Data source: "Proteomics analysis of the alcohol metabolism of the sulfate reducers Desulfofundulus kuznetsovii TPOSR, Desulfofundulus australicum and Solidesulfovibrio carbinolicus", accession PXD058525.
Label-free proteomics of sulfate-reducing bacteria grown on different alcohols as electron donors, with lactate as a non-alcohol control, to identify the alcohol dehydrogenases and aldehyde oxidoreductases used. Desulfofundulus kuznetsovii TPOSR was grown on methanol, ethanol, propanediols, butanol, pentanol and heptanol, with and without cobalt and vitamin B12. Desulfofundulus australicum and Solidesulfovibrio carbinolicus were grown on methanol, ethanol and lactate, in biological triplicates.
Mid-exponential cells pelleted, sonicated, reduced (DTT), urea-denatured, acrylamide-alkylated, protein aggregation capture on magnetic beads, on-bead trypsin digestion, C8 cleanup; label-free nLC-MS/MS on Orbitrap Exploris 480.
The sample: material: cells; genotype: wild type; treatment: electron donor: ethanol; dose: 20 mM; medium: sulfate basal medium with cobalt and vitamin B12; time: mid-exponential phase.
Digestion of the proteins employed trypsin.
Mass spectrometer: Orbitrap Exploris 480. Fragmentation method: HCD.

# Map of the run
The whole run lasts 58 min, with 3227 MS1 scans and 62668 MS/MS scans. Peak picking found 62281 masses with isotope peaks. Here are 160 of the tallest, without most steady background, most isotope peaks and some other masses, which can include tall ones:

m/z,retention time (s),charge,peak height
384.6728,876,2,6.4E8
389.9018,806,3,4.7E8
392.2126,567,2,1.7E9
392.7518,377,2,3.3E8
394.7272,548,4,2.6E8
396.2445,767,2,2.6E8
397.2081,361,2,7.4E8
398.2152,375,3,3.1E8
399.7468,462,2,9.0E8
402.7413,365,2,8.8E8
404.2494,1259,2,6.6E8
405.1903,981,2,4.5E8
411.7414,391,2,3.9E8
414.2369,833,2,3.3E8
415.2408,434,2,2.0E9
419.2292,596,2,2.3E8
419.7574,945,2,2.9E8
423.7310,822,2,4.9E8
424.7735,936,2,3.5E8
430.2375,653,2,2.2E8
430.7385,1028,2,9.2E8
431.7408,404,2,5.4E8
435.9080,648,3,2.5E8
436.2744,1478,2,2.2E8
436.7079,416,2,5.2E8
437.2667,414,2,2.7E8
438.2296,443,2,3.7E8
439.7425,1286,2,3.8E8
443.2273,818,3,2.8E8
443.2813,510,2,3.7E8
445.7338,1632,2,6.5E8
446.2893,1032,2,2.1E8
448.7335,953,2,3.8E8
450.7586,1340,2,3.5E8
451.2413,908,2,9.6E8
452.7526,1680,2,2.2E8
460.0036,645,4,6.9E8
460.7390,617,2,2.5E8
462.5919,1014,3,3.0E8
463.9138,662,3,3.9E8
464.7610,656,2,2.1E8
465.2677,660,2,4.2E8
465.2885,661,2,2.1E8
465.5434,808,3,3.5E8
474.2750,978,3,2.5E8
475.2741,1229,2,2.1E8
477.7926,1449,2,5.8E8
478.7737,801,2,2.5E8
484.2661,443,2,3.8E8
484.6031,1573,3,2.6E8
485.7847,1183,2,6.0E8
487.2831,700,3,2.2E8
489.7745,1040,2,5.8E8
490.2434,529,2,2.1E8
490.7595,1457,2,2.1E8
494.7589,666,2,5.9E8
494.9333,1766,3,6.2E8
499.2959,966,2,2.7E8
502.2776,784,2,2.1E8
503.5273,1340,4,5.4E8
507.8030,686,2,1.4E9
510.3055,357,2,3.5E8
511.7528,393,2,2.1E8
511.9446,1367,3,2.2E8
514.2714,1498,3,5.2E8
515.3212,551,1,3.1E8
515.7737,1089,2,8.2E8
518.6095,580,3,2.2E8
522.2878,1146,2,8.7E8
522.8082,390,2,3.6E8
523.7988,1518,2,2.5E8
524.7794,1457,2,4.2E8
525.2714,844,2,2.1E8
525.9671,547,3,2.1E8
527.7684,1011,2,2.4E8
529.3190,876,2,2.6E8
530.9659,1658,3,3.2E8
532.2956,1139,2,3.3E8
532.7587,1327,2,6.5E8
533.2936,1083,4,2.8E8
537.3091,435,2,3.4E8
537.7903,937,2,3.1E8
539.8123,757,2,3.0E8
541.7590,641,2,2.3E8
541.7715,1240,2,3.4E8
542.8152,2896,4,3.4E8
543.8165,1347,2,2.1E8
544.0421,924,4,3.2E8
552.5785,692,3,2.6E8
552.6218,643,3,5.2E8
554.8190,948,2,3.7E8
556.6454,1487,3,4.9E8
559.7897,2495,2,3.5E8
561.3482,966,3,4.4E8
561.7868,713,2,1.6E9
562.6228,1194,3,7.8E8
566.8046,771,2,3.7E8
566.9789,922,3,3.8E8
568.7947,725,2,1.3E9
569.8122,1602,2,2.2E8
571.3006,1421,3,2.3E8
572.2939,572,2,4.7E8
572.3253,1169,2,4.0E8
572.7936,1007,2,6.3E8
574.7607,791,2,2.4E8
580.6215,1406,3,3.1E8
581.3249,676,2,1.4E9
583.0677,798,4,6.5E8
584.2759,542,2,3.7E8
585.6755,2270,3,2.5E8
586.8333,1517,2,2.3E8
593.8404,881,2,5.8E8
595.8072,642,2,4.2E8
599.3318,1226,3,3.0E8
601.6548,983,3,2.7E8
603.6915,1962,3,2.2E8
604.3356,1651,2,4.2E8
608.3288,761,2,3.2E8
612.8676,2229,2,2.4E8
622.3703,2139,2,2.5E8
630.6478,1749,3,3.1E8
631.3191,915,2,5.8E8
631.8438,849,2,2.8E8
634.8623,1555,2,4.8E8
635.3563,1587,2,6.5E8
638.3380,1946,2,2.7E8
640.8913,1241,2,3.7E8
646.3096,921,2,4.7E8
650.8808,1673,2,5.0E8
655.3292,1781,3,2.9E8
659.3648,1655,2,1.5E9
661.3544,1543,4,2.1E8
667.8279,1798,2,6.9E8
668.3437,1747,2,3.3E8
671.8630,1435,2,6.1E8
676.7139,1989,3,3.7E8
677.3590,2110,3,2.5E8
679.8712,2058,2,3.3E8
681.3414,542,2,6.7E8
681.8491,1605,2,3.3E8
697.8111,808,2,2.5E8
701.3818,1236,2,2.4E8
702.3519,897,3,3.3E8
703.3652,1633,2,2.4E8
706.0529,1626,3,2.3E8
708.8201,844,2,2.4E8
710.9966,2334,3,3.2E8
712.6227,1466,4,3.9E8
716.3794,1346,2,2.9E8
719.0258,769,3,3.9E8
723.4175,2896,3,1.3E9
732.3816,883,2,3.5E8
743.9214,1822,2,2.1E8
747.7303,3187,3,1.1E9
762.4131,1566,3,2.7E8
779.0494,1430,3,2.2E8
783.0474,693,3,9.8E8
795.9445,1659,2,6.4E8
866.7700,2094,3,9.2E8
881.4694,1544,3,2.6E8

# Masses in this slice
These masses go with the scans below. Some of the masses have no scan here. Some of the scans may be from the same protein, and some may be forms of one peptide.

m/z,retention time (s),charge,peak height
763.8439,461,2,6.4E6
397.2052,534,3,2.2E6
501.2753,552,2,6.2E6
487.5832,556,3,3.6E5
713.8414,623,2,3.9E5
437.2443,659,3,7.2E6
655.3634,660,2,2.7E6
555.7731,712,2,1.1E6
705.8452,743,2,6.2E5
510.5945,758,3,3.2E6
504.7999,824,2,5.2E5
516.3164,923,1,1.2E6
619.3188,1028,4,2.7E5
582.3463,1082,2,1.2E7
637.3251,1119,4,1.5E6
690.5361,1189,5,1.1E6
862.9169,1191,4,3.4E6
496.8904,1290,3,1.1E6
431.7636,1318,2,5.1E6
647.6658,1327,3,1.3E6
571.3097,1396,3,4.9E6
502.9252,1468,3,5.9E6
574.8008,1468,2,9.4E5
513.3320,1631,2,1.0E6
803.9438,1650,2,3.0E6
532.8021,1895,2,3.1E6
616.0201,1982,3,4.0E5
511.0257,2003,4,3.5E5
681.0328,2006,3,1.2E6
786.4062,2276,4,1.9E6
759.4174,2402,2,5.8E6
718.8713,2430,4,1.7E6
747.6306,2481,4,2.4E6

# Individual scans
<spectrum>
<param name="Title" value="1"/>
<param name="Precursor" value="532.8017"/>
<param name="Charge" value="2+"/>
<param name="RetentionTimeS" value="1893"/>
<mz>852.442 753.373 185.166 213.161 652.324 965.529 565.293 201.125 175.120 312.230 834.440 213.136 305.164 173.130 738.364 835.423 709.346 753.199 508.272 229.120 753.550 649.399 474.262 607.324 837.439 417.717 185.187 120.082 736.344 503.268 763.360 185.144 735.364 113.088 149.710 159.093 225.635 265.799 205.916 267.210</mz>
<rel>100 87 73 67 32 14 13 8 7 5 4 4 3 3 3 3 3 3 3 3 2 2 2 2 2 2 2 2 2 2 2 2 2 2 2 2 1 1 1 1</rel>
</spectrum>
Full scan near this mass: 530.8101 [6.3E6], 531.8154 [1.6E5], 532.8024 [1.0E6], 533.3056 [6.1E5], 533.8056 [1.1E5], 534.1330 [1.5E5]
Annotation: y(1) +R 175.120, y(3) +WF 508.272, y(4) +G 565.293, y(5) +S 652.324, y(6) +T 753.373, y(7) +V 852.442, y(8) +L 965.529, b(2) +VL 213.161, b(3) +V 312.230, y(2)-17 305.164, y(6)-18 735.364, y(6)-17 736.344, y(7)-17 835.423, y(7)-18^2+ 417.717, y(8)-18^2+ 474.262, a(2) 185.166, internal VT-28 173.130, internal VT 201.125, imm. F 120.082, imm. W 159.093
Rank 1: VLVTSGWFR (0.99)

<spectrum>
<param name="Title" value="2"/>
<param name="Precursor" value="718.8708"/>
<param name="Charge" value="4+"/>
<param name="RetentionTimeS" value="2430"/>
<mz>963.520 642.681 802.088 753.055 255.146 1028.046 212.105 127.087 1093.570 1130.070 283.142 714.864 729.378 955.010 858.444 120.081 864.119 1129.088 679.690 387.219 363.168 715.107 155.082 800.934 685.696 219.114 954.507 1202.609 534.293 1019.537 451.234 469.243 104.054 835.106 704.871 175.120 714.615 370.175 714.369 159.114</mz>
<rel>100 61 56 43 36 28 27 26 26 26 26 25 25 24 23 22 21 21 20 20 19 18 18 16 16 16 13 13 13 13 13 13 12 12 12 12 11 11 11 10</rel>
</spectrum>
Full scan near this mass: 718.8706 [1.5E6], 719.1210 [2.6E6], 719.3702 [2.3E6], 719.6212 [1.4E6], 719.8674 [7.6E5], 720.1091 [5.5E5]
Annotation: y(1) +R 175.120, y(6)^2+ 387.219, y(13)^2+ 800.934, y(13)^3+ 534.293, y(14)^2+ +D 858.444, y(16)^2+ +PL 963.520, y(16)^3+ 642.681, y(17)^2+ +E 1028.046, y(17)^3+ 685.696, y(18)^2+ +M 1093.570, y(18)^3+ 729.378, y(19)^2+ +A 1129.088, y(19)^3+ 753.055, y(20)^2+ +F 1202.609, y(20)^3+ 802.088, y(21)^3+ +V 835.106, y(22)^3+ +S 864.119, b(2) +GP 155.082, b(3) +G 212.105, b(4) +A 283.142, b(5) +S 370.175, b(6) +V 469.243, y(16)-18^2+ 954.507, y(16)-17^2+ 955.010, y(17)-17^2+ 1019.537, b(6)-18 451.234, a(2) 127.087, a(4) 255.146, p-18^4+ 714.369, p-17^4+ 714.615, internal FA 219.114, imm. M 104.054, imm. F 120.081, p-17^4+ M+1 714.864
Rank 1: GPGASVFAMEPLDVTGWRLDEALRER (0.99)

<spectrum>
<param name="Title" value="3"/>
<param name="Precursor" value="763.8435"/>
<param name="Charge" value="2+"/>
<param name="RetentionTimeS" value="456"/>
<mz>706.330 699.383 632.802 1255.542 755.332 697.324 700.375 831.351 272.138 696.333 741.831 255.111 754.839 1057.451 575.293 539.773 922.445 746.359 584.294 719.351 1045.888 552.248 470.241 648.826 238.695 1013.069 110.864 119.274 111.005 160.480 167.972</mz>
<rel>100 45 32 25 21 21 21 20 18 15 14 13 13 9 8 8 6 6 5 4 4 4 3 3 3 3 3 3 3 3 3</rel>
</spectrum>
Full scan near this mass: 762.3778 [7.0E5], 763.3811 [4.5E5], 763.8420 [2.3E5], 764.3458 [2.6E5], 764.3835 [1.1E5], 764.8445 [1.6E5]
Annotation: y(7) 831.351, y(9) +PE 1057.451, y(11) +PT 1255.542, y(12)^2+ +R 706.330, b(2) +DR 272.138, b(4) +PT 470.241, b(6) +PE 696.333, b(8) +PE 922.445, b(9)^2+ +R 539.773, b(10)^2+ +A 575.293, b(11)^2+ +D 632.802, b(12)^2+ +E 697.324, b(2)-17 255.111, p-18^2+ 754.839, p-17^2+ 755.332
Rank 1: DRPTPEPERADED (0.99)

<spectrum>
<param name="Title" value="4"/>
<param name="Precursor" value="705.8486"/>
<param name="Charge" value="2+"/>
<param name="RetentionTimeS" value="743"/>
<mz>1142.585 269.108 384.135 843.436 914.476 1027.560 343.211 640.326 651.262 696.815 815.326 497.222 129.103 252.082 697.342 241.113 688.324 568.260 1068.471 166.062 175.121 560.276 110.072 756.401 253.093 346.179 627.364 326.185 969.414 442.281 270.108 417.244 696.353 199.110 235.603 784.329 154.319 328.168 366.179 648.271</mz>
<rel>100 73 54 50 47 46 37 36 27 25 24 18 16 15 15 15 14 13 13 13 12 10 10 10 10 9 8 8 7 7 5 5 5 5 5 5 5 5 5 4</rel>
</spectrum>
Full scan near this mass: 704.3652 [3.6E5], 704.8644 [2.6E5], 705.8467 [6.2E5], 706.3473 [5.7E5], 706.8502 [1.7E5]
Annotation: y(1) +R 175.121, y(3) +PA 343.211, y(4) +V 442.281, y(6) +NA 627.364, y(7) +E 756.401, y(8) +S 843.436, y(9) +A 914.476, y(10) +L 1027.560, y(11) +D 1142.585, y(12)^2+ +H 640.326, b(2) +MH 269.108, b(3) +D 384.135, b(4) +L 497.222, b(5) +A 568.260, b(7) +SE 784.329, b(9) +NA 969.414, b(10) +V 1068.471, y(3)-17 326.185, a(2) 241.113, p-17^2+ 697.342, internal HD 253.093, internal HDL 366.179, imm. H 110.072
Rank 1: MHDLASENAVPAR (0.99)

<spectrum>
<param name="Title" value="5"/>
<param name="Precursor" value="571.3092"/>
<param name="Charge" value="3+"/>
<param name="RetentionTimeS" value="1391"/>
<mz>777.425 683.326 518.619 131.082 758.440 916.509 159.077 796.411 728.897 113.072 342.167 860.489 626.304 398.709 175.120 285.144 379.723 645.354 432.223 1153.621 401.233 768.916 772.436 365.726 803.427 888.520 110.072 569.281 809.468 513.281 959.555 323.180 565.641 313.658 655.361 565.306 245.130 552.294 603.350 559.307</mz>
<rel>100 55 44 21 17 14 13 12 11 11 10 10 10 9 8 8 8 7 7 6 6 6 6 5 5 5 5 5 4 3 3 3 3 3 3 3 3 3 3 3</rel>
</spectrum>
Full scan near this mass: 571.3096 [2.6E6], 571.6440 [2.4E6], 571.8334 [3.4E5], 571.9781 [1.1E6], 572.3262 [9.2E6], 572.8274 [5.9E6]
Annotation: y(1) +R 175.120, y(3) +QE 432.223, y(4) +H 569.281, y(4)^2+ 285.144, y(5) +G 626.304, y(5)^2+ 313.658, y(6) +G 683.326, y(6)^2+ 342.167, y(7) +I 796.411, y(7)^2+ 398.709, y(10) +PFL 1153.621, y(11)^2+ +R 655.361, y(12)^2+ +F 728.897, y(13)^2+ +P 777.425, y(13)^3+ 518.619, b(2) +GT 159.077, b(5) +PFR 559.307, b(7) +PF 803.427, b(8) +L 916.509, y(13)-17^2+ 768.916, a(2) 131.082, a(8) 888.520, p-18^3+ 565.306, internal PF 245.130, internal PFR 401.233, internal PFRPF 645.354, internal PFRPFL 758.440, imm. H 110.072, p-18^3+ M+1 565.641
Rank 1: GTPFRPFLIGGHQER (0.99)

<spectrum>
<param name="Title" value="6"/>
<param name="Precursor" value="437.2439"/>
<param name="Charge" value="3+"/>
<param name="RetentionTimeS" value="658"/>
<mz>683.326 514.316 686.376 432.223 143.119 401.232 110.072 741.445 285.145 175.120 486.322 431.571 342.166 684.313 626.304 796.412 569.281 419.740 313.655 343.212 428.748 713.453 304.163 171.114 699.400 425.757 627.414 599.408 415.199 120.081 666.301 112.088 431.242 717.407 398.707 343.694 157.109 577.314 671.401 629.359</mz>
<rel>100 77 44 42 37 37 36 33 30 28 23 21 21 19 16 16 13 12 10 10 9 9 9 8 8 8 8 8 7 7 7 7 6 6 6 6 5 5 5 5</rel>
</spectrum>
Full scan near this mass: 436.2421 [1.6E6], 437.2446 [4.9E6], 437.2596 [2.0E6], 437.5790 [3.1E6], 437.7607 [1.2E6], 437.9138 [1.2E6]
Compared with scan 5, the neutral mass is about 402.20 Da lighter. The peaks in common include that scan's y(4), y(4)^2+, y(5), y(5)^2+, y(6), y(6)^2+, y(7) and y(7)^2+. Shifted by that mass: that scan's b(7) to 401.232 (b(3) here), b(8) to 514.316 (b(4) here).
Annotation: y(1) +R 175.120, y(2) +E 304.163, y(3) +Q 432.223, y(4) +H 569.281, y(4)^2+ 285.145, y(5) +G 626.304, y(5)^2+ 313.655, y(6) +G 683.326, y(6)^2+ 342.166, y(7) +I 796.412, y(7)^2+ 398.707, y(10)^2+ +PFL 577.314, b(3) +RPF 401.232, b(4) +L 514.316, b(7) +IGG 741.445, y(1)-18 157.109, y(3)-17 415.199, y(6)-17 666.301, a(4) 486.322, a(7) 713.453, p-18^3+ 431.242, p-17^3+ 431.571, internal IG-28 143.119, internal IG 171.114, imm. H 110.072, imm. R-17 112.088, imm. F 120.081
Rank 1: RPFLIGGHQER (0.99)

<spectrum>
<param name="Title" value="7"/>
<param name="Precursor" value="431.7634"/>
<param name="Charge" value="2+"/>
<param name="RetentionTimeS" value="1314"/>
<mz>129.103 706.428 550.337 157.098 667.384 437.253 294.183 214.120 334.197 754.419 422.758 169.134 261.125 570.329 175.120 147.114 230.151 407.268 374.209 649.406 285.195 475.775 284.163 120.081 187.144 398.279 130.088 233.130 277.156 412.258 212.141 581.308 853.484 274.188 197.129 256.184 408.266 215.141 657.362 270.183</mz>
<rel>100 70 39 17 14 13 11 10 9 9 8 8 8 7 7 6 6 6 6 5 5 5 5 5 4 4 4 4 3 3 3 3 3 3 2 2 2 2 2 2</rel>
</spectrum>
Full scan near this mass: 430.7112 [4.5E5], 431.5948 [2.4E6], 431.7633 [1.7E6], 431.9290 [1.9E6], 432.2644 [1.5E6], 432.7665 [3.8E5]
Annotation: y(1) +R 175.120, y(2) +V 274.188, y(3) +Y 437.253, y(4) +L 550.337, y(5) +V 649.406, y(6) +G 706.428, b(2) +GV 157.098, b(3) +G 214.120, b(5)-18 408.266, a(2) 129.103, p-18^2+ 422.758, internal GVL 270.183, internal LY 277.156
Rank 1: GVGVLYVR (0.99)
Likely interfering peptide: ITKPVSPYIFK [z=3] - y(1) 147.114, b(2) 215.141, y(2) 294.183, y(3) 407.268, y(4) 570.329, y(5) 667.384, y(6) 754.419, y(7) 853.484

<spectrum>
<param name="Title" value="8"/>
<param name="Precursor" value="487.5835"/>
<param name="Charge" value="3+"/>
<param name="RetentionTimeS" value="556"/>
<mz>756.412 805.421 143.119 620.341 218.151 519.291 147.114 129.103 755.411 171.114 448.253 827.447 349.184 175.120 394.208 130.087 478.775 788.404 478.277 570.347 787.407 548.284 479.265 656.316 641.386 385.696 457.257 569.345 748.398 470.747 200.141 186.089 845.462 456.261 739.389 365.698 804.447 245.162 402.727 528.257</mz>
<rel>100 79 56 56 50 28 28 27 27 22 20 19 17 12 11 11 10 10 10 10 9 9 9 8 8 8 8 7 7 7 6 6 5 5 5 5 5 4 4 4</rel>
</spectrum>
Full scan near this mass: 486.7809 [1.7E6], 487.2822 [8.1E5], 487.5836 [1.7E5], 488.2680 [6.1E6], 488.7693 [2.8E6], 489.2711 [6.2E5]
Annotation: y(1) +R 175.120, y(4) +SHE 528.257, y(6) +GA 656.316, b(4) 548.284, b(7) +VSA 805.421, b(7)-18 787.407, b(7)-17 788.404, b(7)-18^2+ 394.208
Rank 1: DRLYVSAGASHER (0.90)
Likely interfering peptide: GIGQTAVSSR [z=2] - b(2) 171.114, y(3) 349.184, y(4) 448.253, y(5) 519.291, y(6) 620.341, y(7) 748.398

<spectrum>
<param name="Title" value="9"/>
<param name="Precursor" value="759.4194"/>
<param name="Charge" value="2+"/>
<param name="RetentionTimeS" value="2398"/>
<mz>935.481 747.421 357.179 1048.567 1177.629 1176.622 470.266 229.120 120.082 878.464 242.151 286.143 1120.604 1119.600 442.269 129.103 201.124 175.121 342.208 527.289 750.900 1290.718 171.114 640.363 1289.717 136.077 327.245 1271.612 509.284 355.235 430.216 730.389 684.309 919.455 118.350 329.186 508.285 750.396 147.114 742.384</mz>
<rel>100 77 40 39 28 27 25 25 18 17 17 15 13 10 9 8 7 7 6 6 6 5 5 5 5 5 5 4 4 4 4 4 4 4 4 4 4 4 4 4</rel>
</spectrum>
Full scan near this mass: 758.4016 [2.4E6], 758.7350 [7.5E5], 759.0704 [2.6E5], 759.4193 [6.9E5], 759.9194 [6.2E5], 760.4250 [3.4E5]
Annotation: y(1) +R 175.121, y(6) 747.421, y(7) +M 878.464, y(8) +G 935.481, y(9) +L 1048.567, y(10) +A 1119.600, y(11) +G 1176.622, y(12) +L 1289.717, b(2) +ID 229.120, b(3) +L 342.208, b(5) +GA 470.266, b(7) +LG 640.363, y(6)-17 730.389, a(2) 201.124, a(5) 442.269, p-17^2+ 750.900, internal LG 171.114, internal LGA 242.151, internal DLG 286.143, internal QVT 329.186, internal LGAL 355.235, internal DLGA 357.179, imm. F 120.082, y(10) M+1 1120.604, y(11) M+1 1177.629, y(12) M+1 1290.718
Rank 1: IDLGALGMPFQVTR (0.99)

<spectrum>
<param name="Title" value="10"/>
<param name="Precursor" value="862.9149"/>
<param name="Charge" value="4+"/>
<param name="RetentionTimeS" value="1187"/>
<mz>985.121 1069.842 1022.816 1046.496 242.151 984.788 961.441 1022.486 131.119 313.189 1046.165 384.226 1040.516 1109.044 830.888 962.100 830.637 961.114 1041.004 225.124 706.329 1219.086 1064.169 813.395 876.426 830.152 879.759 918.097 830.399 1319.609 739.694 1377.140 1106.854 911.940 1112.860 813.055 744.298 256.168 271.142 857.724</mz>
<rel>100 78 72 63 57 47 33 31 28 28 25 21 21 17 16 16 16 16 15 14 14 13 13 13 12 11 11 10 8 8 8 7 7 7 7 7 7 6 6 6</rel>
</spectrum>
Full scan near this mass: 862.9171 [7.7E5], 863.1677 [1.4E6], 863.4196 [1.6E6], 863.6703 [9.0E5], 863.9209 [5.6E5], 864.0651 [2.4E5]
Annotation: y(12)^2+ 706.329, y(15)^2+ +PKD 876.426, y(16)^2+ +A 911.940, y(19)^2+ +GSL 1040.516, y(20)^2+ +H 1109.044, y(20)^3+ 739.694, y(22)^2+ +GY 1219.086, y(22)^3+ 813.055, y(24)^3+ +AE 879.759, y(25)^3+ +D 918.097, y(26)^3+ +E 961.114, y(27)^3+ +A 984.788, y(28)^3+ +L 1022.486, y(29)^3+ +A 1046.165, y(30)^3+ +A 1069.842, b(2) +IQ 242.151, b(3) +A 313.189, b(4) +A 384.226, b(2)-17 225.124, internal AAL 256.168, internal QAA 271.142, y(22)^3+ M+1 813.395, y(26)^3+ M+1 961.441, y(27)^3+ M+1 985.121, y(28)^3+ M+1 1022.816, y(29)^3+ M+1 1046.496
Rank 1: IQAALAEDAEGYHGSLAPKDRPTPEPERADED (0.90)

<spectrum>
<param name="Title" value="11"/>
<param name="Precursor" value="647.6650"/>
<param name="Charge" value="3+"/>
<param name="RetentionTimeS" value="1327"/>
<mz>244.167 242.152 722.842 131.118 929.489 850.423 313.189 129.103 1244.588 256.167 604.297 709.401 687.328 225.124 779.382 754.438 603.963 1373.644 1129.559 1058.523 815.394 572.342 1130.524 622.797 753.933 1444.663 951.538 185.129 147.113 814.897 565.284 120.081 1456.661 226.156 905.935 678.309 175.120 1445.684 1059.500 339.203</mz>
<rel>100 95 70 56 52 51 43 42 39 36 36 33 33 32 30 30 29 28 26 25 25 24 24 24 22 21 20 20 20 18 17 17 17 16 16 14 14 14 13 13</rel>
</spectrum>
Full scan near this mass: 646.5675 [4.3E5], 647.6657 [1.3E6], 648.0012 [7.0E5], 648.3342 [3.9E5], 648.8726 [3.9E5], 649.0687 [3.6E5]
Annotation: y(1) +K 147.113, y(2) +P 244.167, y(6) 572.342, y(7) +H 709.401, y(9) +GY 929.489, y(10) +E 1058.523, y(11) +A 1129.559, y(11)^2+ 565.284, y(12) +D 1244.588, y(12)^2+ 622.797, y(13) +E 1373.644, y(13)^2+ 687.328, y(14) +A 1444.663, y(14)^2+ 722.842, y(15)^2+ +L 779.382, y(16)^2+ +A 814.897, y(17)^2+ +A 850.423, b(2) +IQ 242.152, b(3) +A 313.189, y(1)-18 129.103, y(2)-18 226.156, y(13)-18^2+ 678.309, y(18)-17^2+ 905.935, b(2)-17 225.124, internal AL 185.129, internal AAL 256.167, y(16)^2+ M+1 815.394
Rank 1: IQAALAEDAEGYHGSLAPK (0.99)

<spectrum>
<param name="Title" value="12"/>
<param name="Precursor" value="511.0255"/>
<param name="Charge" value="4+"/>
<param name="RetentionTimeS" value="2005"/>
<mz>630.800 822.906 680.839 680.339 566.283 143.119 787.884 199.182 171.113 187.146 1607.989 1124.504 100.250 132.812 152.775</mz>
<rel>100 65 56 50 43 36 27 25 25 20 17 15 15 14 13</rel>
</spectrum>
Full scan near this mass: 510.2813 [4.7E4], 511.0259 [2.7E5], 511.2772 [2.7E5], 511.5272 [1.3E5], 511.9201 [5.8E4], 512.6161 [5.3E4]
Annotation: y(9)^2+ 566.283, y(10)^2+ +E 630.800, y(11)^2+ +V 680.339, y(14)^2+ +ADV 822.906, a(2) 199.182, internal AV-28 143.119, internal AV 171.113, y(11)^2+ M+1 680.839
Rank 1: LLAVADVVEAMNSHRPYR (0.60)

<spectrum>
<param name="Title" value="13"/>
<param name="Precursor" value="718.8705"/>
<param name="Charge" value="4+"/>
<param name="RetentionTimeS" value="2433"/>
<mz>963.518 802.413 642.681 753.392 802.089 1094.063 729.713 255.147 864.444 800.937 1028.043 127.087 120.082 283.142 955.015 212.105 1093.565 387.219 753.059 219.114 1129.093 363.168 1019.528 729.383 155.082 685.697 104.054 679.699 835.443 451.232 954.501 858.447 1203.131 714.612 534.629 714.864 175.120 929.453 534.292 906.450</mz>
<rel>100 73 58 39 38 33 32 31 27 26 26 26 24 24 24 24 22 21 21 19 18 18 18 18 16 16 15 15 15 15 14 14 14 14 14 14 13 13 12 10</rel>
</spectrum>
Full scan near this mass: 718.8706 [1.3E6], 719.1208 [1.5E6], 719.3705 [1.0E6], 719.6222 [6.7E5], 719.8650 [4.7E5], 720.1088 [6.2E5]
Same precursor as scan 2 and at about the same time. The peaks in common include that scan's y(16)^3+, y(17)^2+, y(17)^3+, y(18)^2+, y(18)^3+, y(19)^2+, y(19)^3+ and y(20)^3+.
Annotation: y(1) +R 175.120, y(6)^2+ 387.219, y(13)^2+ 800.937, y(13)^3+ 534.292, y(14)^2+ +D 858.447, y(16)^2+ +PL 963.518, y(16)^3+ 642.681, y(17)^2+ +E 1028.043, y(17)^3+ 685.697, y(18)^2+ +M 1093.565, y(18)^3+ 729.383, y(19)^2+ +A 1129.093, y(19)^3+ 753.059, y(20)^3+ +F 802.089, b(2) +GP 155.082, b(3) +G 212.105, b(4) +A 283.142, y(16)-18^2+ 954.501, y(16)-17^2+ 955.015, y(17)-17^2+ 1019.528, b(6)-18 451.232, a(2) 127.087, a(4) 255.147, p-17^4+ 714.612, internal FA 219.114, imm. M 104.054, imm. F 120.082, y(13)^3+ M+1 534.629, p-17^4+ M+1 714.864, y(18)^3+ M+1 729.713, y(19)^3+ M+1 753.392, y(18)^2+ M+1 1094.063
Rank 1: GPGASVFAMEPLDVTGWRLDEALRER (0.90)

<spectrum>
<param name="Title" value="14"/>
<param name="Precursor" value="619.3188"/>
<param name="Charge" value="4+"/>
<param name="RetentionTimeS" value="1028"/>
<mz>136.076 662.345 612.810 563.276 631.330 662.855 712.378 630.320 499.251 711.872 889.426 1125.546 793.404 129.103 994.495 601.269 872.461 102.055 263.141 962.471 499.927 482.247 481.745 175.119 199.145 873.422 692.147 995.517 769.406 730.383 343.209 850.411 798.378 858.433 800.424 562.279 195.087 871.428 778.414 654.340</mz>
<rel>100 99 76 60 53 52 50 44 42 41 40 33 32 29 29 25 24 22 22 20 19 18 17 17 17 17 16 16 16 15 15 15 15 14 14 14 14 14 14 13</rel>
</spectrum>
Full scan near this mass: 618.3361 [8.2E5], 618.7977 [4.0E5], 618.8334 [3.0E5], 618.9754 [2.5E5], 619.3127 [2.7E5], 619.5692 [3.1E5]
Annotation: y(9) 962.471, y(9)^2+ 481.745, y(10) +Y 1125.546, y(10)^2+ 563.276, y(11)^2+ +V 612.810, y(12)^2+ +V 662.345, y(13)^2+ +V 711.872, y(14)^2+ +Y 793.404, b(8) 889.426, y(1)-18 129.103, b(8)-18 871.428, internal GH 195.087, internal VV 199.145, internal YV 263.141, imm. E 102.055, imm. Y 136.076, y(9)^2+ M+1 482.247, y(13)^2+ M+1 712.378
Rank 1: QKSVSETEYVVVYGHNEAHAVK (0.90)

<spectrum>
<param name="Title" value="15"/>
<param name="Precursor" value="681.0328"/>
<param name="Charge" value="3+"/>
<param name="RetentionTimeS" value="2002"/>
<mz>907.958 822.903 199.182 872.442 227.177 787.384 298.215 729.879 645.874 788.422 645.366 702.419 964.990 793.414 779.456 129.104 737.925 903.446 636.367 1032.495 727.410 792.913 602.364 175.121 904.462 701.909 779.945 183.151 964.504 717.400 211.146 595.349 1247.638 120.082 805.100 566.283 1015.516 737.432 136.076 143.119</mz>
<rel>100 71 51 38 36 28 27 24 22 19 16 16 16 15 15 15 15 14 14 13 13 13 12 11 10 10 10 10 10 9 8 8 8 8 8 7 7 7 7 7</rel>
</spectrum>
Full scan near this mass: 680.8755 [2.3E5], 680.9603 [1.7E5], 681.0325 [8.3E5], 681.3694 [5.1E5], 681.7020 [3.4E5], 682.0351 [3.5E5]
Annotation: y(1) +R 175.121, y(9)^2+ 566.283, y(12)^2+ +VVE 729.879, y(13)^2+ +D 787.384, y(14)^2+ +A 822.903, y(15)^2+ +V 872.442, y(16)^2+ +A 907.958, y(17)^2+ +L 964.504, b(2) +LL 227.177, b(3) +A 298.215, a(2) 199.182, imm. Y 136.076
Rank 1: LLAVADVVEAMNSHRPYR (0.90)

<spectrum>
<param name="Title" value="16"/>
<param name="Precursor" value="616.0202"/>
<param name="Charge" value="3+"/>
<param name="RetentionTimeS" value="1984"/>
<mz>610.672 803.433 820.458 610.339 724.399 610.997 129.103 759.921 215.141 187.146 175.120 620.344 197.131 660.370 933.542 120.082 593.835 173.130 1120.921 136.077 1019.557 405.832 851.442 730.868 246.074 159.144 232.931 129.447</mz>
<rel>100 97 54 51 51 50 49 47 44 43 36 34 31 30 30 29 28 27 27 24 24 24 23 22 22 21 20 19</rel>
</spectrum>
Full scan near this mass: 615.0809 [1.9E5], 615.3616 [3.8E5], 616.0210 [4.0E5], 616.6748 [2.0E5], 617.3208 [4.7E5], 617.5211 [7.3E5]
Annotation: y(1) +R 175.120, y(5) 620.344, y(7) +TV 820.458, y(8) +L 933.542, y(13)^2+ 724.399, y(14)^2+ +A 759.921, b(2) +LT 215.141, y(7)-17 803.433, b(2)-18 197.131, a(2) 187.146, p-17^3+ 610.339, p-17^3+ M+1 610.672
Rank 1: LTLAETVNALTVTSEKR (0.90)

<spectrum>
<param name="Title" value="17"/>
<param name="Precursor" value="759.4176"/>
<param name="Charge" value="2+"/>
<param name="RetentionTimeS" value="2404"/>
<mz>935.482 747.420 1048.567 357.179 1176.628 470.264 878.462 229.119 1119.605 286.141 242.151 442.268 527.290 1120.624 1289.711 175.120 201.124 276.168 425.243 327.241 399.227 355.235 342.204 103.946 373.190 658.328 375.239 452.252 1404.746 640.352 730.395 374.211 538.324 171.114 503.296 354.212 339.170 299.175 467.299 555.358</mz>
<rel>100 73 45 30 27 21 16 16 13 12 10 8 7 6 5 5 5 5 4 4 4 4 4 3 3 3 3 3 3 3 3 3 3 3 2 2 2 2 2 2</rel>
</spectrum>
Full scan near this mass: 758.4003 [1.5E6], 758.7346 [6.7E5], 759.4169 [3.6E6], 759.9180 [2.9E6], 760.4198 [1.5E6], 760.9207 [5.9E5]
Same precursor as scan 9 and at about the same time. Recurring here: scan 9's y(1), y(6), y(7), y(8), y(9), y(10), y(11) and y(12).
Annotation: y(1) +R 175.120, y(2) +T 276.168, y(3) +V 375.239, y(4) +Q 503.296, y(6) +PF 747.420, y(7) +M 878.462, y(8) +G 935.482, y(9) +L 1048.567, y(10) +A 1119.605, y(11) +G 1176.628, y(12) +L 1289.711, y(13) +D 1404.746, b(2) +ID 229.119, b(3) +L 342.204, b(4) +G 399.227, b(5) +A 470.264, y(6)-17 730.395, b(5)-18 452.252, a(2) 201.124, a(5) 442.268, internal LG 171.114, internal LGA 242.151, internal DLG 286.141, internal GALG 299.175, internal LGAL 355.235, internal DLGA 357.179, internal PFQ 373.190
Rank 1: IDLGALGMPFQVTR (0.99)

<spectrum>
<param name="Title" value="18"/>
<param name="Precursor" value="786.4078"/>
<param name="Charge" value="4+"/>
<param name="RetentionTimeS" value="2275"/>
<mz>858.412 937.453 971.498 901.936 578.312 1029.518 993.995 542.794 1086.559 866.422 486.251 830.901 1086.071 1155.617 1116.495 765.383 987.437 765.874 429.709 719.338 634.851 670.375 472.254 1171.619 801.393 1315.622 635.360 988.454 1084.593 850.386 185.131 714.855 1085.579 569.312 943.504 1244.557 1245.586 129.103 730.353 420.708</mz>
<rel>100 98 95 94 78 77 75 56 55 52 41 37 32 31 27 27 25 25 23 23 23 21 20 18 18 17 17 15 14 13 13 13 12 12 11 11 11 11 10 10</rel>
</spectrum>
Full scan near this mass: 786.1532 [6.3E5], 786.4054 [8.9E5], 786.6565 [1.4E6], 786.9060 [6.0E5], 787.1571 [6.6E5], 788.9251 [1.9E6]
Annotation: y(6) 719.338, y(7) +M 850.386, y(8) +H 987.437, y(9) +E 1116.495, y(11) +AK 1315.622, y(12)^2+ +L 714.855, y(13)^2+ +T 765.383, y(14)^2+ +M 830.901, y(15)^2+ +A 866.422, y(16)^2+ +A 901.936, y(17)^2+ +A 937.453, y(18)^2+ +L 993.995, y(19)^2+ +A 1029.518, y(20)^2+ +I 1086.071, b(7) 730.353, b(8) +A 801.393, b(9) +G 858.412, b(9)^2+ 429.709, b(10) +I 971.498, b(10)^2+ 486.251, b(11) +I 1084.593, b(11)^2+ 542.794, b(12) +A 1155.617, b(12)^2+ 578.312, b(13)^2+ +L 634.851, b(14)^2+ +A 670.375, b(9)-18^2+ 420.708, b(12)-18^2+ 569.312, a(10) 943.504, internal IA 185.131
Rank 1: RAGTENTAGIIALAAAMTLAKEHMAEENTR selected as M+1 (0.99)

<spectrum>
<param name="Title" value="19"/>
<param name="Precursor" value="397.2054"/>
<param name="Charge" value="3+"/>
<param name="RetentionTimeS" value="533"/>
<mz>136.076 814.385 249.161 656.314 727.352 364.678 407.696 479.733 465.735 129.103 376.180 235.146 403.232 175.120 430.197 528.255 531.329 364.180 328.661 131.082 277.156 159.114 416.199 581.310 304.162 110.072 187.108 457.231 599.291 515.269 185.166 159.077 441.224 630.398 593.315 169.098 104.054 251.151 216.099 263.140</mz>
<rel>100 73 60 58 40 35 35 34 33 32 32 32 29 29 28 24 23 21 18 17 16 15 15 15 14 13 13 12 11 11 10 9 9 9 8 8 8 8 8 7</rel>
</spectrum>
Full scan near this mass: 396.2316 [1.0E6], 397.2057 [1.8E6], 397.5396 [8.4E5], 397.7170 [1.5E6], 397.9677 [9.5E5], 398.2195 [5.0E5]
Compared with scan 8, this peptide measures about 271.13 Da lighter. The peaks in common include scan 8's y(1), y(4) and y(6). Shifted by that mass: that scan's b(4) to 277.156 (b(2) here).
Annotation: y(1) +R 175.120, y(2) +E 304.162, y(3) +H 441.224, y(4) +S 528.255, y(5) +A 599.291, y(6) +G 656.314, y(6)^2+ 328.661, y(7) +A 727.352, y(7)^2+ 364.180, y(8) +S 814.385, y(8)^2+ 407.696, y(9)^2+ +V 457.231, b(2) +LY 277.156, a(2) 249.161, internal SA-28 131.082, internal SA 159.077, internal VS-28 159.114, internal VS-18 169.098, internal VS 187.108, internal SAG 216.099, internal YV-28 235.146, internal YV 263.140, imm. H 110.072, imm. Y 136.076
Rank 1: LYVSAGASHER (0.99)

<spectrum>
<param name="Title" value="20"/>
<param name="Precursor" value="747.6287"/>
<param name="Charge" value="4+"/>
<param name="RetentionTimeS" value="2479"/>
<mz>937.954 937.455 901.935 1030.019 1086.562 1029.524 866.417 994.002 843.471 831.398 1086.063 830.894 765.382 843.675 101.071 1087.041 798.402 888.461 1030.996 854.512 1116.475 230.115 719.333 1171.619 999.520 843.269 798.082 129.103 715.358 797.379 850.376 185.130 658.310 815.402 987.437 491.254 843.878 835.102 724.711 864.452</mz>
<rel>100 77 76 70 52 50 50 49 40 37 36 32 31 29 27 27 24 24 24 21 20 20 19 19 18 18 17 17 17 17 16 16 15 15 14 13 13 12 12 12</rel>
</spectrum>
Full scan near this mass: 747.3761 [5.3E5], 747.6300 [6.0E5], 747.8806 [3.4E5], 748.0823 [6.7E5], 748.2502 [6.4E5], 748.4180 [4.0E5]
Annotation: y(6) 719.333, y(7) +M 850.376, y(8) +H 987.437, y(9) +E 1116.475, y(11)^2+ +AK 658.310, y(13)^2+ +TL 765.382, y(14)^2+ +M 830.894, y(15)^2+ +A 866.417, y(16)^2+ +A 901.935, y(17)^2+ +A 937.455, y(18)^2+ +L 994.002, y(19)^2+ +A 1029.524, y(20)^2+ +I 1086.063, b(3) +AGT 230.115, b(9) 815.402, b(11) +IA 999.520, b(9)-18 797.379, a(2) 101.071, internal IA 185.130, y(14)^2+ M+1 831.398, y(17)^2+ M+1 937.954, y(19)^2+ M+1 1030.019, y(20)^2+ M+1 1086.562
Rank 1: AGTENTAGIIALAAAMTLAKEHMAEENTR selected as M+2 (0.98)

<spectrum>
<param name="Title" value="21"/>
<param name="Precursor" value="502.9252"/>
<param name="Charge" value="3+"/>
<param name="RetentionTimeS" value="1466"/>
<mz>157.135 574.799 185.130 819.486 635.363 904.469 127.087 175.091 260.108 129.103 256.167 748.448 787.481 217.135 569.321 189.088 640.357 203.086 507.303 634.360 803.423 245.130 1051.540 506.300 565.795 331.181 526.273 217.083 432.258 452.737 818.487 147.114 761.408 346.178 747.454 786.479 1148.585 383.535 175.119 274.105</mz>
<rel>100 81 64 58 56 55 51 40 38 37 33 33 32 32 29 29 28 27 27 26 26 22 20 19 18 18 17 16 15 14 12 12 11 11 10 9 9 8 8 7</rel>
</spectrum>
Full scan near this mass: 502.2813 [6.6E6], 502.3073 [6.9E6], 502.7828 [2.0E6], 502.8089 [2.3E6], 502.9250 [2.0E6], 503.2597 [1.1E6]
Annotation: y(1) +R 175.119, y(4) +GSI 432.258, y(5) +H 569.321, y(6) +A 640.357, y(7) +Y 803.423, y(8) +T 904.469, y(8)^2+ 452.737, y(9) +F 1051.540, y(9)^2+ 526.273, y(10) +P 1148.585, y(10)^2+ 574.799, b(2) +AM 203.086, b(3) +G 260.108, y(10)-18^2+ 565.795, a(2) 175.091, internal PFT 346.178
Rank 1: AMGVPFTYAHGSIR (0.99)
Likely interfering peptide: ALALGAPYVK [z=2] - y(1) 147.114, b(2) 185.130, b(3) 256.167, y(4) 506.300, y(6) 634.360, y(8) 818.487

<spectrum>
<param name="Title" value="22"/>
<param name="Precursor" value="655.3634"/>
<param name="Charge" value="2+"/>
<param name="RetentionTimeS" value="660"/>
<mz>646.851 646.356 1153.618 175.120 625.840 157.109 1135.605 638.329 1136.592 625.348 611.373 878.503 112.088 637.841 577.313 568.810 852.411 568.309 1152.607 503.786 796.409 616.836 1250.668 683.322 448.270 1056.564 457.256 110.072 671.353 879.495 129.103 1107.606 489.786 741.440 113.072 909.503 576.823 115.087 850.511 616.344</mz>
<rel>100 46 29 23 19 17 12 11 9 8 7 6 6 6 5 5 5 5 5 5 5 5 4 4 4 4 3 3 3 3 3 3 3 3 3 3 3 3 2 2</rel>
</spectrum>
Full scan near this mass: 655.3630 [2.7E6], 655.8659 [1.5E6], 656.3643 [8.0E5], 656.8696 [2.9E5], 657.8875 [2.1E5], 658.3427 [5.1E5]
Same neutral mass as scan 6, at another charge and at about the same time. Recurring here: scan 6's b(7), y(1), y(6), y(7) and y(10)^2+.
Annotation: y(1) +R 175.120, y(6) 683.322, y(7) +I 796.409, y(8) +L 909.503, y(9) +F 1056.564, y(10) +P 1153.618, y(10)^2+ 577.313, b(7) 741.440, b(8) +H 878.503, b(9)^2+ +Q 503.786, b(10) +E 1135.605, b(10)^2+ 568.309, y(1)-18 157.109, y(10)-17 1136.592, a(8) 850.511, a(10) 1107.606, p-18^2+ 646.356, p-17^2+ 646.851, imm. H 110.072, imm. R-17 112.088, b(10)^2+ M+1 568.810
Rank 1: RPFLIGGHQER (0.99)

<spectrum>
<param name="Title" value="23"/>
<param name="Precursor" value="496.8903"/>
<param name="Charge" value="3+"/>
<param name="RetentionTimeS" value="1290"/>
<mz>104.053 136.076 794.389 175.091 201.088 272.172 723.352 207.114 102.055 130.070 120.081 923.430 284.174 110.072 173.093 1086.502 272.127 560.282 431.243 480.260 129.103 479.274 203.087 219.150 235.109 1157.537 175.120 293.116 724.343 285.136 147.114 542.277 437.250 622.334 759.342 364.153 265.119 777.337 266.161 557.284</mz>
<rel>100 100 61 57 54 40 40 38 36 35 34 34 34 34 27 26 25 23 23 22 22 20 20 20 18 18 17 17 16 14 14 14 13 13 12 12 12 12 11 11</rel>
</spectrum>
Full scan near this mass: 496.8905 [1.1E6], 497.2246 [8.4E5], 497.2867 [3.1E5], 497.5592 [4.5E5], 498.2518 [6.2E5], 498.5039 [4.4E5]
Annotation: y(1) +K 147.114, y(2) +H 284.174, y(3) +F 431.243, y(4) +E 560.282, y(5) +Y 723.352, y(6) +A 794.389, y(7) +E 923.430, y(8) +Y 1086.502, y(9) +A 1157.537, b(2) +MA 203.087, y(1)-18 129.103, y(2)-18 266.161, y(4)-18 542.277, a(2) 175.091, internal AE-28 173.093, internal AE 201.088, internal AY-28 207.114, internal AY 235.109, internal YE-28 265.119, internal AEA 272.127, internal FH 285.136, internal YE 293.116, internal EAY 364.153, imm. E 102.055, imm. M 104.053, imm. H 110.072, imm. F 120.081, imm. Y 136.076
Rank 1: MAEAYEAYEFHK (0.99)

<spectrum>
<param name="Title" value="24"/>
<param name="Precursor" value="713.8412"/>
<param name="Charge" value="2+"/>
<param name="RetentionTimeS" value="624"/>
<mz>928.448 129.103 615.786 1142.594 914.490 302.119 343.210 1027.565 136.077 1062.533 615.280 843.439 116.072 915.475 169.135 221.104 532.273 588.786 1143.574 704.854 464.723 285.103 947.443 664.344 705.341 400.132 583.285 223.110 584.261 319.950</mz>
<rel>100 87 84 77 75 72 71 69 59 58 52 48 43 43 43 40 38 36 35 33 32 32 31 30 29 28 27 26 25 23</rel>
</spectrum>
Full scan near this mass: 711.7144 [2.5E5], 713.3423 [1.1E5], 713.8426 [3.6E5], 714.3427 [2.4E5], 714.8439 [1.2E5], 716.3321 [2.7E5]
Compared with scan 4, the neutral mass is about 15.99 Da heavier. The peaks in common include scan 4's y(3), y(8), y(9), y(10) and y(11).
Annotation: y(3) +PAR 343.210, y(8) 843.439, y(9) +A 914.490, y(10) +L 1027.565, y(11) +D 1142.594, b(2) +M[+15.9949]H 285.103, b(3) +D 400.132, b(5) +LA 584.261, b(2)-64 221.104, p-18^2+ 704.854, p-17^2+ 705.341
Rank 1: M[+15.9949]HDLASENAVPAR (0.90)

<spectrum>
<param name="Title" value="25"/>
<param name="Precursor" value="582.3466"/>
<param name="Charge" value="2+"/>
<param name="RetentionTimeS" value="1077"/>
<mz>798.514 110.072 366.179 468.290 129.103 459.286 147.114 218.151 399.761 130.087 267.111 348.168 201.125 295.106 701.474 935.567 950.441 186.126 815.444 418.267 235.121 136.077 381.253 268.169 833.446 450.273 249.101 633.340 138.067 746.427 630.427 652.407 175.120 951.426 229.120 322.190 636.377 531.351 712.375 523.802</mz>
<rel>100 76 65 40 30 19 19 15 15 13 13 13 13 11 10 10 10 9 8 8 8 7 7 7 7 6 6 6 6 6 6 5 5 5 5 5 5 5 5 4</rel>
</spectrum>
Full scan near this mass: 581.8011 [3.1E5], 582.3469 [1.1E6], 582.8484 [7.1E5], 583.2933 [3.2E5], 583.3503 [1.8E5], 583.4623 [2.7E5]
Annotation: y(1) +K 147.114, y(2) +A 218.151, y(4) +SL 418.267, y(5) +L 531.351, y(6) +V 630.427, y(8) +PA 798.514, y(8)^2+ 399.761, y(9) +H 935.567, y(9)^2+ 468.290, b(2) +VE 229.120, b(3) +H 366.179, b(6) +PAV 633.340, b(7) +L 746.427, b(8) +S 833.446, y(1)-18 129.103, y(1)-17 130.087, y(9)-18^2+ 459.286, y(10)-18^2+ 523.802, b(3)-18 348.168, b(8)-18 815.444, a(2) 201.125, internal HP 235.121, internal EH-18 249.101, internal EH 267.111, internal PAV 268.169, internal PAVL 381.253, imm. H 110.072
Rank 1: VEHPAVLSLAK (0.99)

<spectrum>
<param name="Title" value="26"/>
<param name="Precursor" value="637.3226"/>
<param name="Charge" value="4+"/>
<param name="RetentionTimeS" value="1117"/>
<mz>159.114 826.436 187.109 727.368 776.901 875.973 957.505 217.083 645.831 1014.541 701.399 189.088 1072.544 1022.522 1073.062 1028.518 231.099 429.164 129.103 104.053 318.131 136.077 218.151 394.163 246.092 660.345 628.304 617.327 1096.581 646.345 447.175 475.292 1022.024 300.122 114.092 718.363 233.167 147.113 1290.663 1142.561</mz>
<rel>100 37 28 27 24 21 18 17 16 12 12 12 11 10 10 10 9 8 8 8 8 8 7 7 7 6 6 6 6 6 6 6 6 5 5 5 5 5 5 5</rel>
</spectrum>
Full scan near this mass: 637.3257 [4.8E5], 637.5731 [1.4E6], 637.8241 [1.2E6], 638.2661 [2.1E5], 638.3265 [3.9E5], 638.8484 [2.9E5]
Annotation: y(1) +K 147.113, y(2) +A 218.151, y(4) +KE 475.292, y(10) 1096.581, y(11)^2+ +H 617.327, y(12) +G 1290.663, y(12)^2+ 645.831, y(13)^2+ +Y 727.368, y(14)^2+ +V 776.901, y(15)^2+ +V 826.436, y(16)^2+ +V 875.973, y(17)^2+ +Y 957.505, y(18)^2+ +E 1022.024, y(19)^2+ +T 1072.544, b(2) +SV 187.109, y(1)-18 129.103, y(13)-18^2+ 718.363, a(2) 159.114, internal SE-28 189.088, internal SE 217.083, internal ET 231.099, internal SET-18 300.122, internal SET 318.131, internal TEY 394.163, internal SETE 447.175, imm. Y 136.077, y(18)^2+ M+1 1022.522
Rank 1: SVSETEYVVVYGHNEAHAVKEAK (0.99)

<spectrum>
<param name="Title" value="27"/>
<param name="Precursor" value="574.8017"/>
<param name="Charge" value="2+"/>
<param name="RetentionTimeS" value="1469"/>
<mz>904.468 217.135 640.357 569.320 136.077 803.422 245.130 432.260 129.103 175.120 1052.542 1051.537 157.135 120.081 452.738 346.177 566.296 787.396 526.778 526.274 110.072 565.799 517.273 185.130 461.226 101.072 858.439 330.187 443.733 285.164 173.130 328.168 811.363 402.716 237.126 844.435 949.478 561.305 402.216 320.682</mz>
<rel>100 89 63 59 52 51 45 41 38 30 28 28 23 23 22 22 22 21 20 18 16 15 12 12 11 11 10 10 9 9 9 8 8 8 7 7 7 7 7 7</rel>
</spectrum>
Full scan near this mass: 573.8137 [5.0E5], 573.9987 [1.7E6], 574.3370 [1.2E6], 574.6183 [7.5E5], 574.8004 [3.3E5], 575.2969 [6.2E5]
Compared with scan 21, this peptide measures about 358.16 Da lighter. The two peak together, so the shorter may have broken off the longer in the ion source. Recurring here: that scan's y(4), y(5), y(6), y(7), y(8), y(8)^2+, y(9) and y(9)^2+.
Annotation: y(1) +R 175.120, y(4) +GSI 432.260, y(5) +H 569.320, y(5)^2+ 285.164, y(6) +A 640.357, y(6)^2+ 320.682, y(7) +Y 803.422, y(7)^2+ 402.216, y(8) +T 904.468, y(8)^2+ 452.738, y(9) +F 1051.537, y(9)^2+ 526.274, b(2) +PF 245.130, b(3) +T 346.177, y(8)-18^2+ 443.733, y(9)-18^2+ 517.273, b(3)-18 328.168, a(2) 217.135, p-18^2+ 565.799, imm. H 110.072, imm. F 120.081, imm. Y 136.077, y(9)^2+ M+1 526.778, y(9) M+1 1052.542
Rank 1: PFTYAHGSIR (0.99)

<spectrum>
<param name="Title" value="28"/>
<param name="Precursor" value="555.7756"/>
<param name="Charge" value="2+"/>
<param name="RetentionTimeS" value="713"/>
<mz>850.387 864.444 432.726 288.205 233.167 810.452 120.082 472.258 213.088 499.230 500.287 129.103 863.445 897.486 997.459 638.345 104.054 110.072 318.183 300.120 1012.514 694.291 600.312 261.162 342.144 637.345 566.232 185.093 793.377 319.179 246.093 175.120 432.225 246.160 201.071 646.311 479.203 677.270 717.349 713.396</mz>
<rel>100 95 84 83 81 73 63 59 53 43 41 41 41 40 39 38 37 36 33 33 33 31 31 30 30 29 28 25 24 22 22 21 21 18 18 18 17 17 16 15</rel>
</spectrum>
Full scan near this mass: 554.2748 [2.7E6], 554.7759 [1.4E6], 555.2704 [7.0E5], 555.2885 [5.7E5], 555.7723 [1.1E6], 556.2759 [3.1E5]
Annotation: y(1) +R 175.120, y(2) +A 246.160, y(4) +DA 432.225, y(7) +DRM[+15.9949] 850.387, y(8) +F 997.459, y(8)^2+ 499.230, b(2) +LF 261.162, y(6)-18 717.349, a(2) 233.167, imm. M 104.054, imm. F 120.082
Rank 1: LFDRM[+15.9949]DAAR (0.55)
Likely interfering peptide: PDSPIQPEAR [z=2] - b(2) 213.088, b(3) 300.120, y(4) 472.258, y(5) 600.312, y(6) 713.396, y(7) 810.452, y(8) 897.486, y(9) 1012.514

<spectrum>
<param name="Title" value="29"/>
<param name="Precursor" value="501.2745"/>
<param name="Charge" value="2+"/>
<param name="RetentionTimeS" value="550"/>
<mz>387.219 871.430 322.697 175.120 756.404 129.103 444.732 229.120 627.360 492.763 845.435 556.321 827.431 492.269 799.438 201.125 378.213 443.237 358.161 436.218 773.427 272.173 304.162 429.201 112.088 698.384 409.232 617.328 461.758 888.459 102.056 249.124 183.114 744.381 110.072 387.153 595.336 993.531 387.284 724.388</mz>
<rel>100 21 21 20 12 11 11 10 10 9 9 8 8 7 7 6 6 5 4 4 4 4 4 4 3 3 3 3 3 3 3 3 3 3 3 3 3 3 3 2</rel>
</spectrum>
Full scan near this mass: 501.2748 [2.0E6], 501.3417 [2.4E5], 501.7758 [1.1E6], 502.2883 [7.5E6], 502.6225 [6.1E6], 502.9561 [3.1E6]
Annotation: y(1) +R 175.120, y(2) +E 304.162, y(5)^2+ +ALR 322.697, y(6) +E 773.427, y(6)^2+ 387.219, y(7) +D 888.459, y(7)^2+ 444.732, b(2) +LD 229.120, b(3) +E 358.161, b(4) +A 429.201, b(6) +LR 698.384, b(7) +E 827.431, y(3)-17 443.237, y(4)-17 556.321, y(5)-17 627.360, y(6)-17 756.404, y(6)-18^2+ 378.213, y(7)-17 871.430, y(7)-17^2+ 436.218, a(2) 201.125, a(7) 799.438, p-18^2+ 492.269, p-17^2+ 492.763, imm. E 102.056, imm. R-17 112.088
Rank 1: LDEALRER (0.99)

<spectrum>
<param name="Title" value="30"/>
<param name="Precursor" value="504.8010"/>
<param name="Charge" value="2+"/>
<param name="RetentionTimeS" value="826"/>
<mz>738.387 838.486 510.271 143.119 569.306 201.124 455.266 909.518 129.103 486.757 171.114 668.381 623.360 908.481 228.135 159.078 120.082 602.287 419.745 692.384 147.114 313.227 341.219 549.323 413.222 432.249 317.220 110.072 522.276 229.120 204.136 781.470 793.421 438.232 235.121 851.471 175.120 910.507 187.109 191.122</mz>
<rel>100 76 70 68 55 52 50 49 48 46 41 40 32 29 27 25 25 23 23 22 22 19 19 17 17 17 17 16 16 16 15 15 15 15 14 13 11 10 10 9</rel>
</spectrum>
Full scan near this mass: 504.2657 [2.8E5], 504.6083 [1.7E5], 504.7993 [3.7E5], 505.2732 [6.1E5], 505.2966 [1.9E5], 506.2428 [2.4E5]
Annotation: y(1) +K 147.114, y(2) +G 204.136, y(3) +I 317.220, y(4) +D 432.249, y(5) +H 569.306, y(6) +V 668.381, y(7) +L 781.470, y(8) +G 838.486, y(8)^2+ 419.745, y(9) +A 909.518, y(9)^2+ 455.266, b(2) +VA 171.114, b(3) +G 228.135, b(4) +L 341.219, b(7) +VHD 692.384, y(1)-18 129.103, y(2)-17 187.109, a(2) 143.119, a(4) 313.227, internal DI-28 201.124, internal DI 229.120, imm. H 110.072
Rank 1: VAGLVHDIGK (0.99)
Likely interfering peptide: TGIDLPHEK [z=2] - b(2) 159.078, y(4) 510.271, y(5) 623.360, y(6) 738.387, y(7) 851.471

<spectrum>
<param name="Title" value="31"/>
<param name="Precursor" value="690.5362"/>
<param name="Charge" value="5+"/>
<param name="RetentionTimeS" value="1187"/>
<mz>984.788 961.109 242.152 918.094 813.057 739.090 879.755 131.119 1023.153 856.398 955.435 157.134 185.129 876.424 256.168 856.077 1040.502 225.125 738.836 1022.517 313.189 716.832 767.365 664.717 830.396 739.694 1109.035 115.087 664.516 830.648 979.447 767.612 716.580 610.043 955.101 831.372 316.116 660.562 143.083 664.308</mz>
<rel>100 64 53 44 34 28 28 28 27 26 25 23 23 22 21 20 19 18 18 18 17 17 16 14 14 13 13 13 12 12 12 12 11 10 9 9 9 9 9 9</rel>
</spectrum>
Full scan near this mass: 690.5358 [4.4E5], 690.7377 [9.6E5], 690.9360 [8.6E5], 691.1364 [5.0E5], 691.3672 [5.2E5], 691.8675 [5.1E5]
Same neutral mass as scan 10, at another charge and at about the same time. Shared peaks include scan 10's y(19)^2+, y(20)^2+, y(20)^3+, y(22)^3+, y(24)^3+, y(25)^3+, y(26)^3+ and y(27)^3+.
Annotation: y(15)^2+ 876.424, y(19)^2+ 1040.502, y(20)^2+ +H 1109.035, y(20)^3+ 739.694, y(22)^3+ +GY 813.057, y(23)^3+ +E 856.077, y(24)^3+ +A 879.755, y(25)^3+ +D 918.094, y(26)^3+ +E 961.109, y(27)^3+ +A 984.788, b(2) +IQ 242.152, b(3) +A 313.189, b(2)-17 225.125, internal AA-28 115.087, internal AA 143.083, internal AL-28 157.134, internal AL 185.129, internal AAL 256.168, internal AED 316.116
Rank 1: IQAALAEDAEGYHGSLAPKDRPTPEPERADED (0.90)

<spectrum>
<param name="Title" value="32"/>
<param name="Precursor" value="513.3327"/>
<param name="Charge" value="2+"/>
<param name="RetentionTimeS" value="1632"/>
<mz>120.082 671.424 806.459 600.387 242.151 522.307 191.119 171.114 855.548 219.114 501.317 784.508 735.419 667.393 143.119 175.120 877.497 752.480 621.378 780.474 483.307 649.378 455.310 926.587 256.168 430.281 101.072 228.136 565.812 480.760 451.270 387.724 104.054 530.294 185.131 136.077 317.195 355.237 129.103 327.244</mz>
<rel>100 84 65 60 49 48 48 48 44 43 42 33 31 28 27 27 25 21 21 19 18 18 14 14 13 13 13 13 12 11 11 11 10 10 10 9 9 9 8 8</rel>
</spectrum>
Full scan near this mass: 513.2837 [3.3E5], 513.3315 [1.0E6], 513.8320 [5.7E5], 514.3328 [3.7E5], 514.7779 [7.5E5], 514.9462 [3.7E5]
Annotation: y(1) +R 175.120, y(3) +AA 317.195, y(4) +L 430.281, y(5) +A 501.317, y(6) +V 600.387, y(7) +A 671.424, y(8) +L 784.508, y(9) +A 855.548, y(10) +A 926.587, b(2) +VA 171.114, b(3) +A 242.151, b(4) +L 355.237, a(2) 143.119, a(4) 327.244, internal AL 185.131, internal AAL 256.168
Rank 1: VAALAVALAAR (0.99)

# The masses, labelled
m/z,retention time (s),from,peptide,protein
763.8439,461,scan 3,DRPTPEPERADED,Uncharacterized protein (A0A4V0YR14)
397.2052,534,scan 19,LYVSAGASHER,ileS
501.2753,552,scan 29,LDEALRER,ileS
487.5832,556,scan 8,DRLYVSAGASHER,ileS
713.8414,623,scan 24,M[+15.9949]HDLASENAVPAR,Histidine kinase (A0A4P6HKJ5)
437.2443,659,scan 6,RPFLIGGHQER,nifS
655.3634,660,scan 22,RPFLIGGHQER,nifS
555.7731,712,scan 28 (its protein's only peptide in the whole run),LFDRM[+15.9949]DAAR (uncertain),"Helicase ATP-binding domain-containing protein (A0A6N7IQI8), if the peptide is right (rests on one peptide)"
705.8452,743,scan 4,MHDLASENAVPAR,Histidine kinase (A0A4P6HKJ5)
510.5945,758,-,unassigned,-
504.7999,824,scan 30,VAGLVHDIGK,Histidine kinase (A0A4P6HKJ5)
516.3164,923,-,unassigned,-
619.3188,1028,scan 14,QKSVSETEYVVVYGHNEAHAVK,Uncharacterized protein (A0A4V0YR14)
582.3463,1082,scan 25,VEHPAVLSLAK,nifS
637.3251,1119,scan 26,SVSETEYVVVYGHNEAHAVKEAK,Uncharacterized protein (A0A4V0YR14)
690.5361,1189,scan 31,IQAALAEDAEGYHGSLAPKDRPTPEPERADED,Uncharacterized protein (A0A4V0YR14)
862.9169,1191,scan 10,IQAALAEDAEGYHGSLAPKDRPTPEPERADED,Uncharacterized protein (A0A4V0YR14)
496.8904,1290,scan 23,MAEAYEAYEFHK,ileS
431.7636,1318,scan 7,GVGVLYVR,nifS
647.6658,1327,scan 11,IQAALAEDAEGYHGSLAPK,Uncharacterized protein (A0A4V0YR14)
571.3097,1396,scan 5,GTPFRPFLIGGHQER,nifS
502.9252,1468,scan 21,AMGVPFTYAHGSIR,nifS
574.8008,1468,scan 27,PFTYAHGSIR,nifS
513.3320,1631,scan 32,VAALAVALAAR,Histidine kinase (A0A4P6HKJ5)
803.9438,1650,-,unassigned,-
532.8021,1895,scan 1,VLVTSGWFR,Uncharacterized protein (A0A4V0YR14)
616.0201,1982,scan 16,LTLAETVNALTVTSEKR,Histidine kinase (A0A4P6HKJ5)
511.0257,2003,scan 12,LLAVADVVEAMNSHRPYR (uncertain),"Histidine kinase (A0A4P6HKJ5), if the peptide is right"
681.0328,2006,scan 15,LLAVADVVEAMNSHRPYR,Histidine kinase (A0A4P6HKJ5)
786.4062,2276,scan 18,RAGTENTAGIIALAAAMTLAKEHMAEENTR selected as M+1,nifS
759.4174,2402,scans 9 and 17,IDLGALGMPFQVTR,Uncharacterized protein (A0A4V0YR14)
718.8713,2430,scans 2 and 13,GPGASVFAMEPLDVTGWRLDEALRER,ileS
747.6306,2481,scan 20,AGTENTAGIIALAAAMTLAKEHMAEENTR selected as M+2,nifS

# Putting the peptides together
- Scans 1, 3, 9, 10, 11, 14, 17, 26 and 31: 7 peptides of Uncharacterized protein (C3Y92_13665, A0A4V0YR14, Solidesulfovibrio carbinolicus). These scans cover residues 12-20, 22-46 and 49-94 of its 94 residues.
- Scans 2, 8, 13, 19, 23 and 29: 5 peptides of Isoleucine--tRNA ligase (ileS, A0A4P6HQX8, Solidesulfovibrio carbinolicus). These scans cover residues 706-717, 740-752 and 791-816 of its 940 residues.
- Scans 4, 15, 16, 24, 30 and 32: 5 peptides of Histidine kinase (C3Y92_11195, A0A4P6HKJ5, Solidesulfovibrio carbinolicus). These scans cover residues 1-13, 262-278, 289-299, 312-321 and 394-411 of its 450 residues. Scan 12 may belong here too.
- Scans 5, 6, 7, 18, 20, 21, 22, 25 and 27: 8 peptides of Cysteine desulfurase (nifS, A0A4P6HKH4, Solidesulfovibrio carbinolicus). These scans cover residues 98-108, 208-215, 217-231, 234-263 and 338-351 of its 395 residues.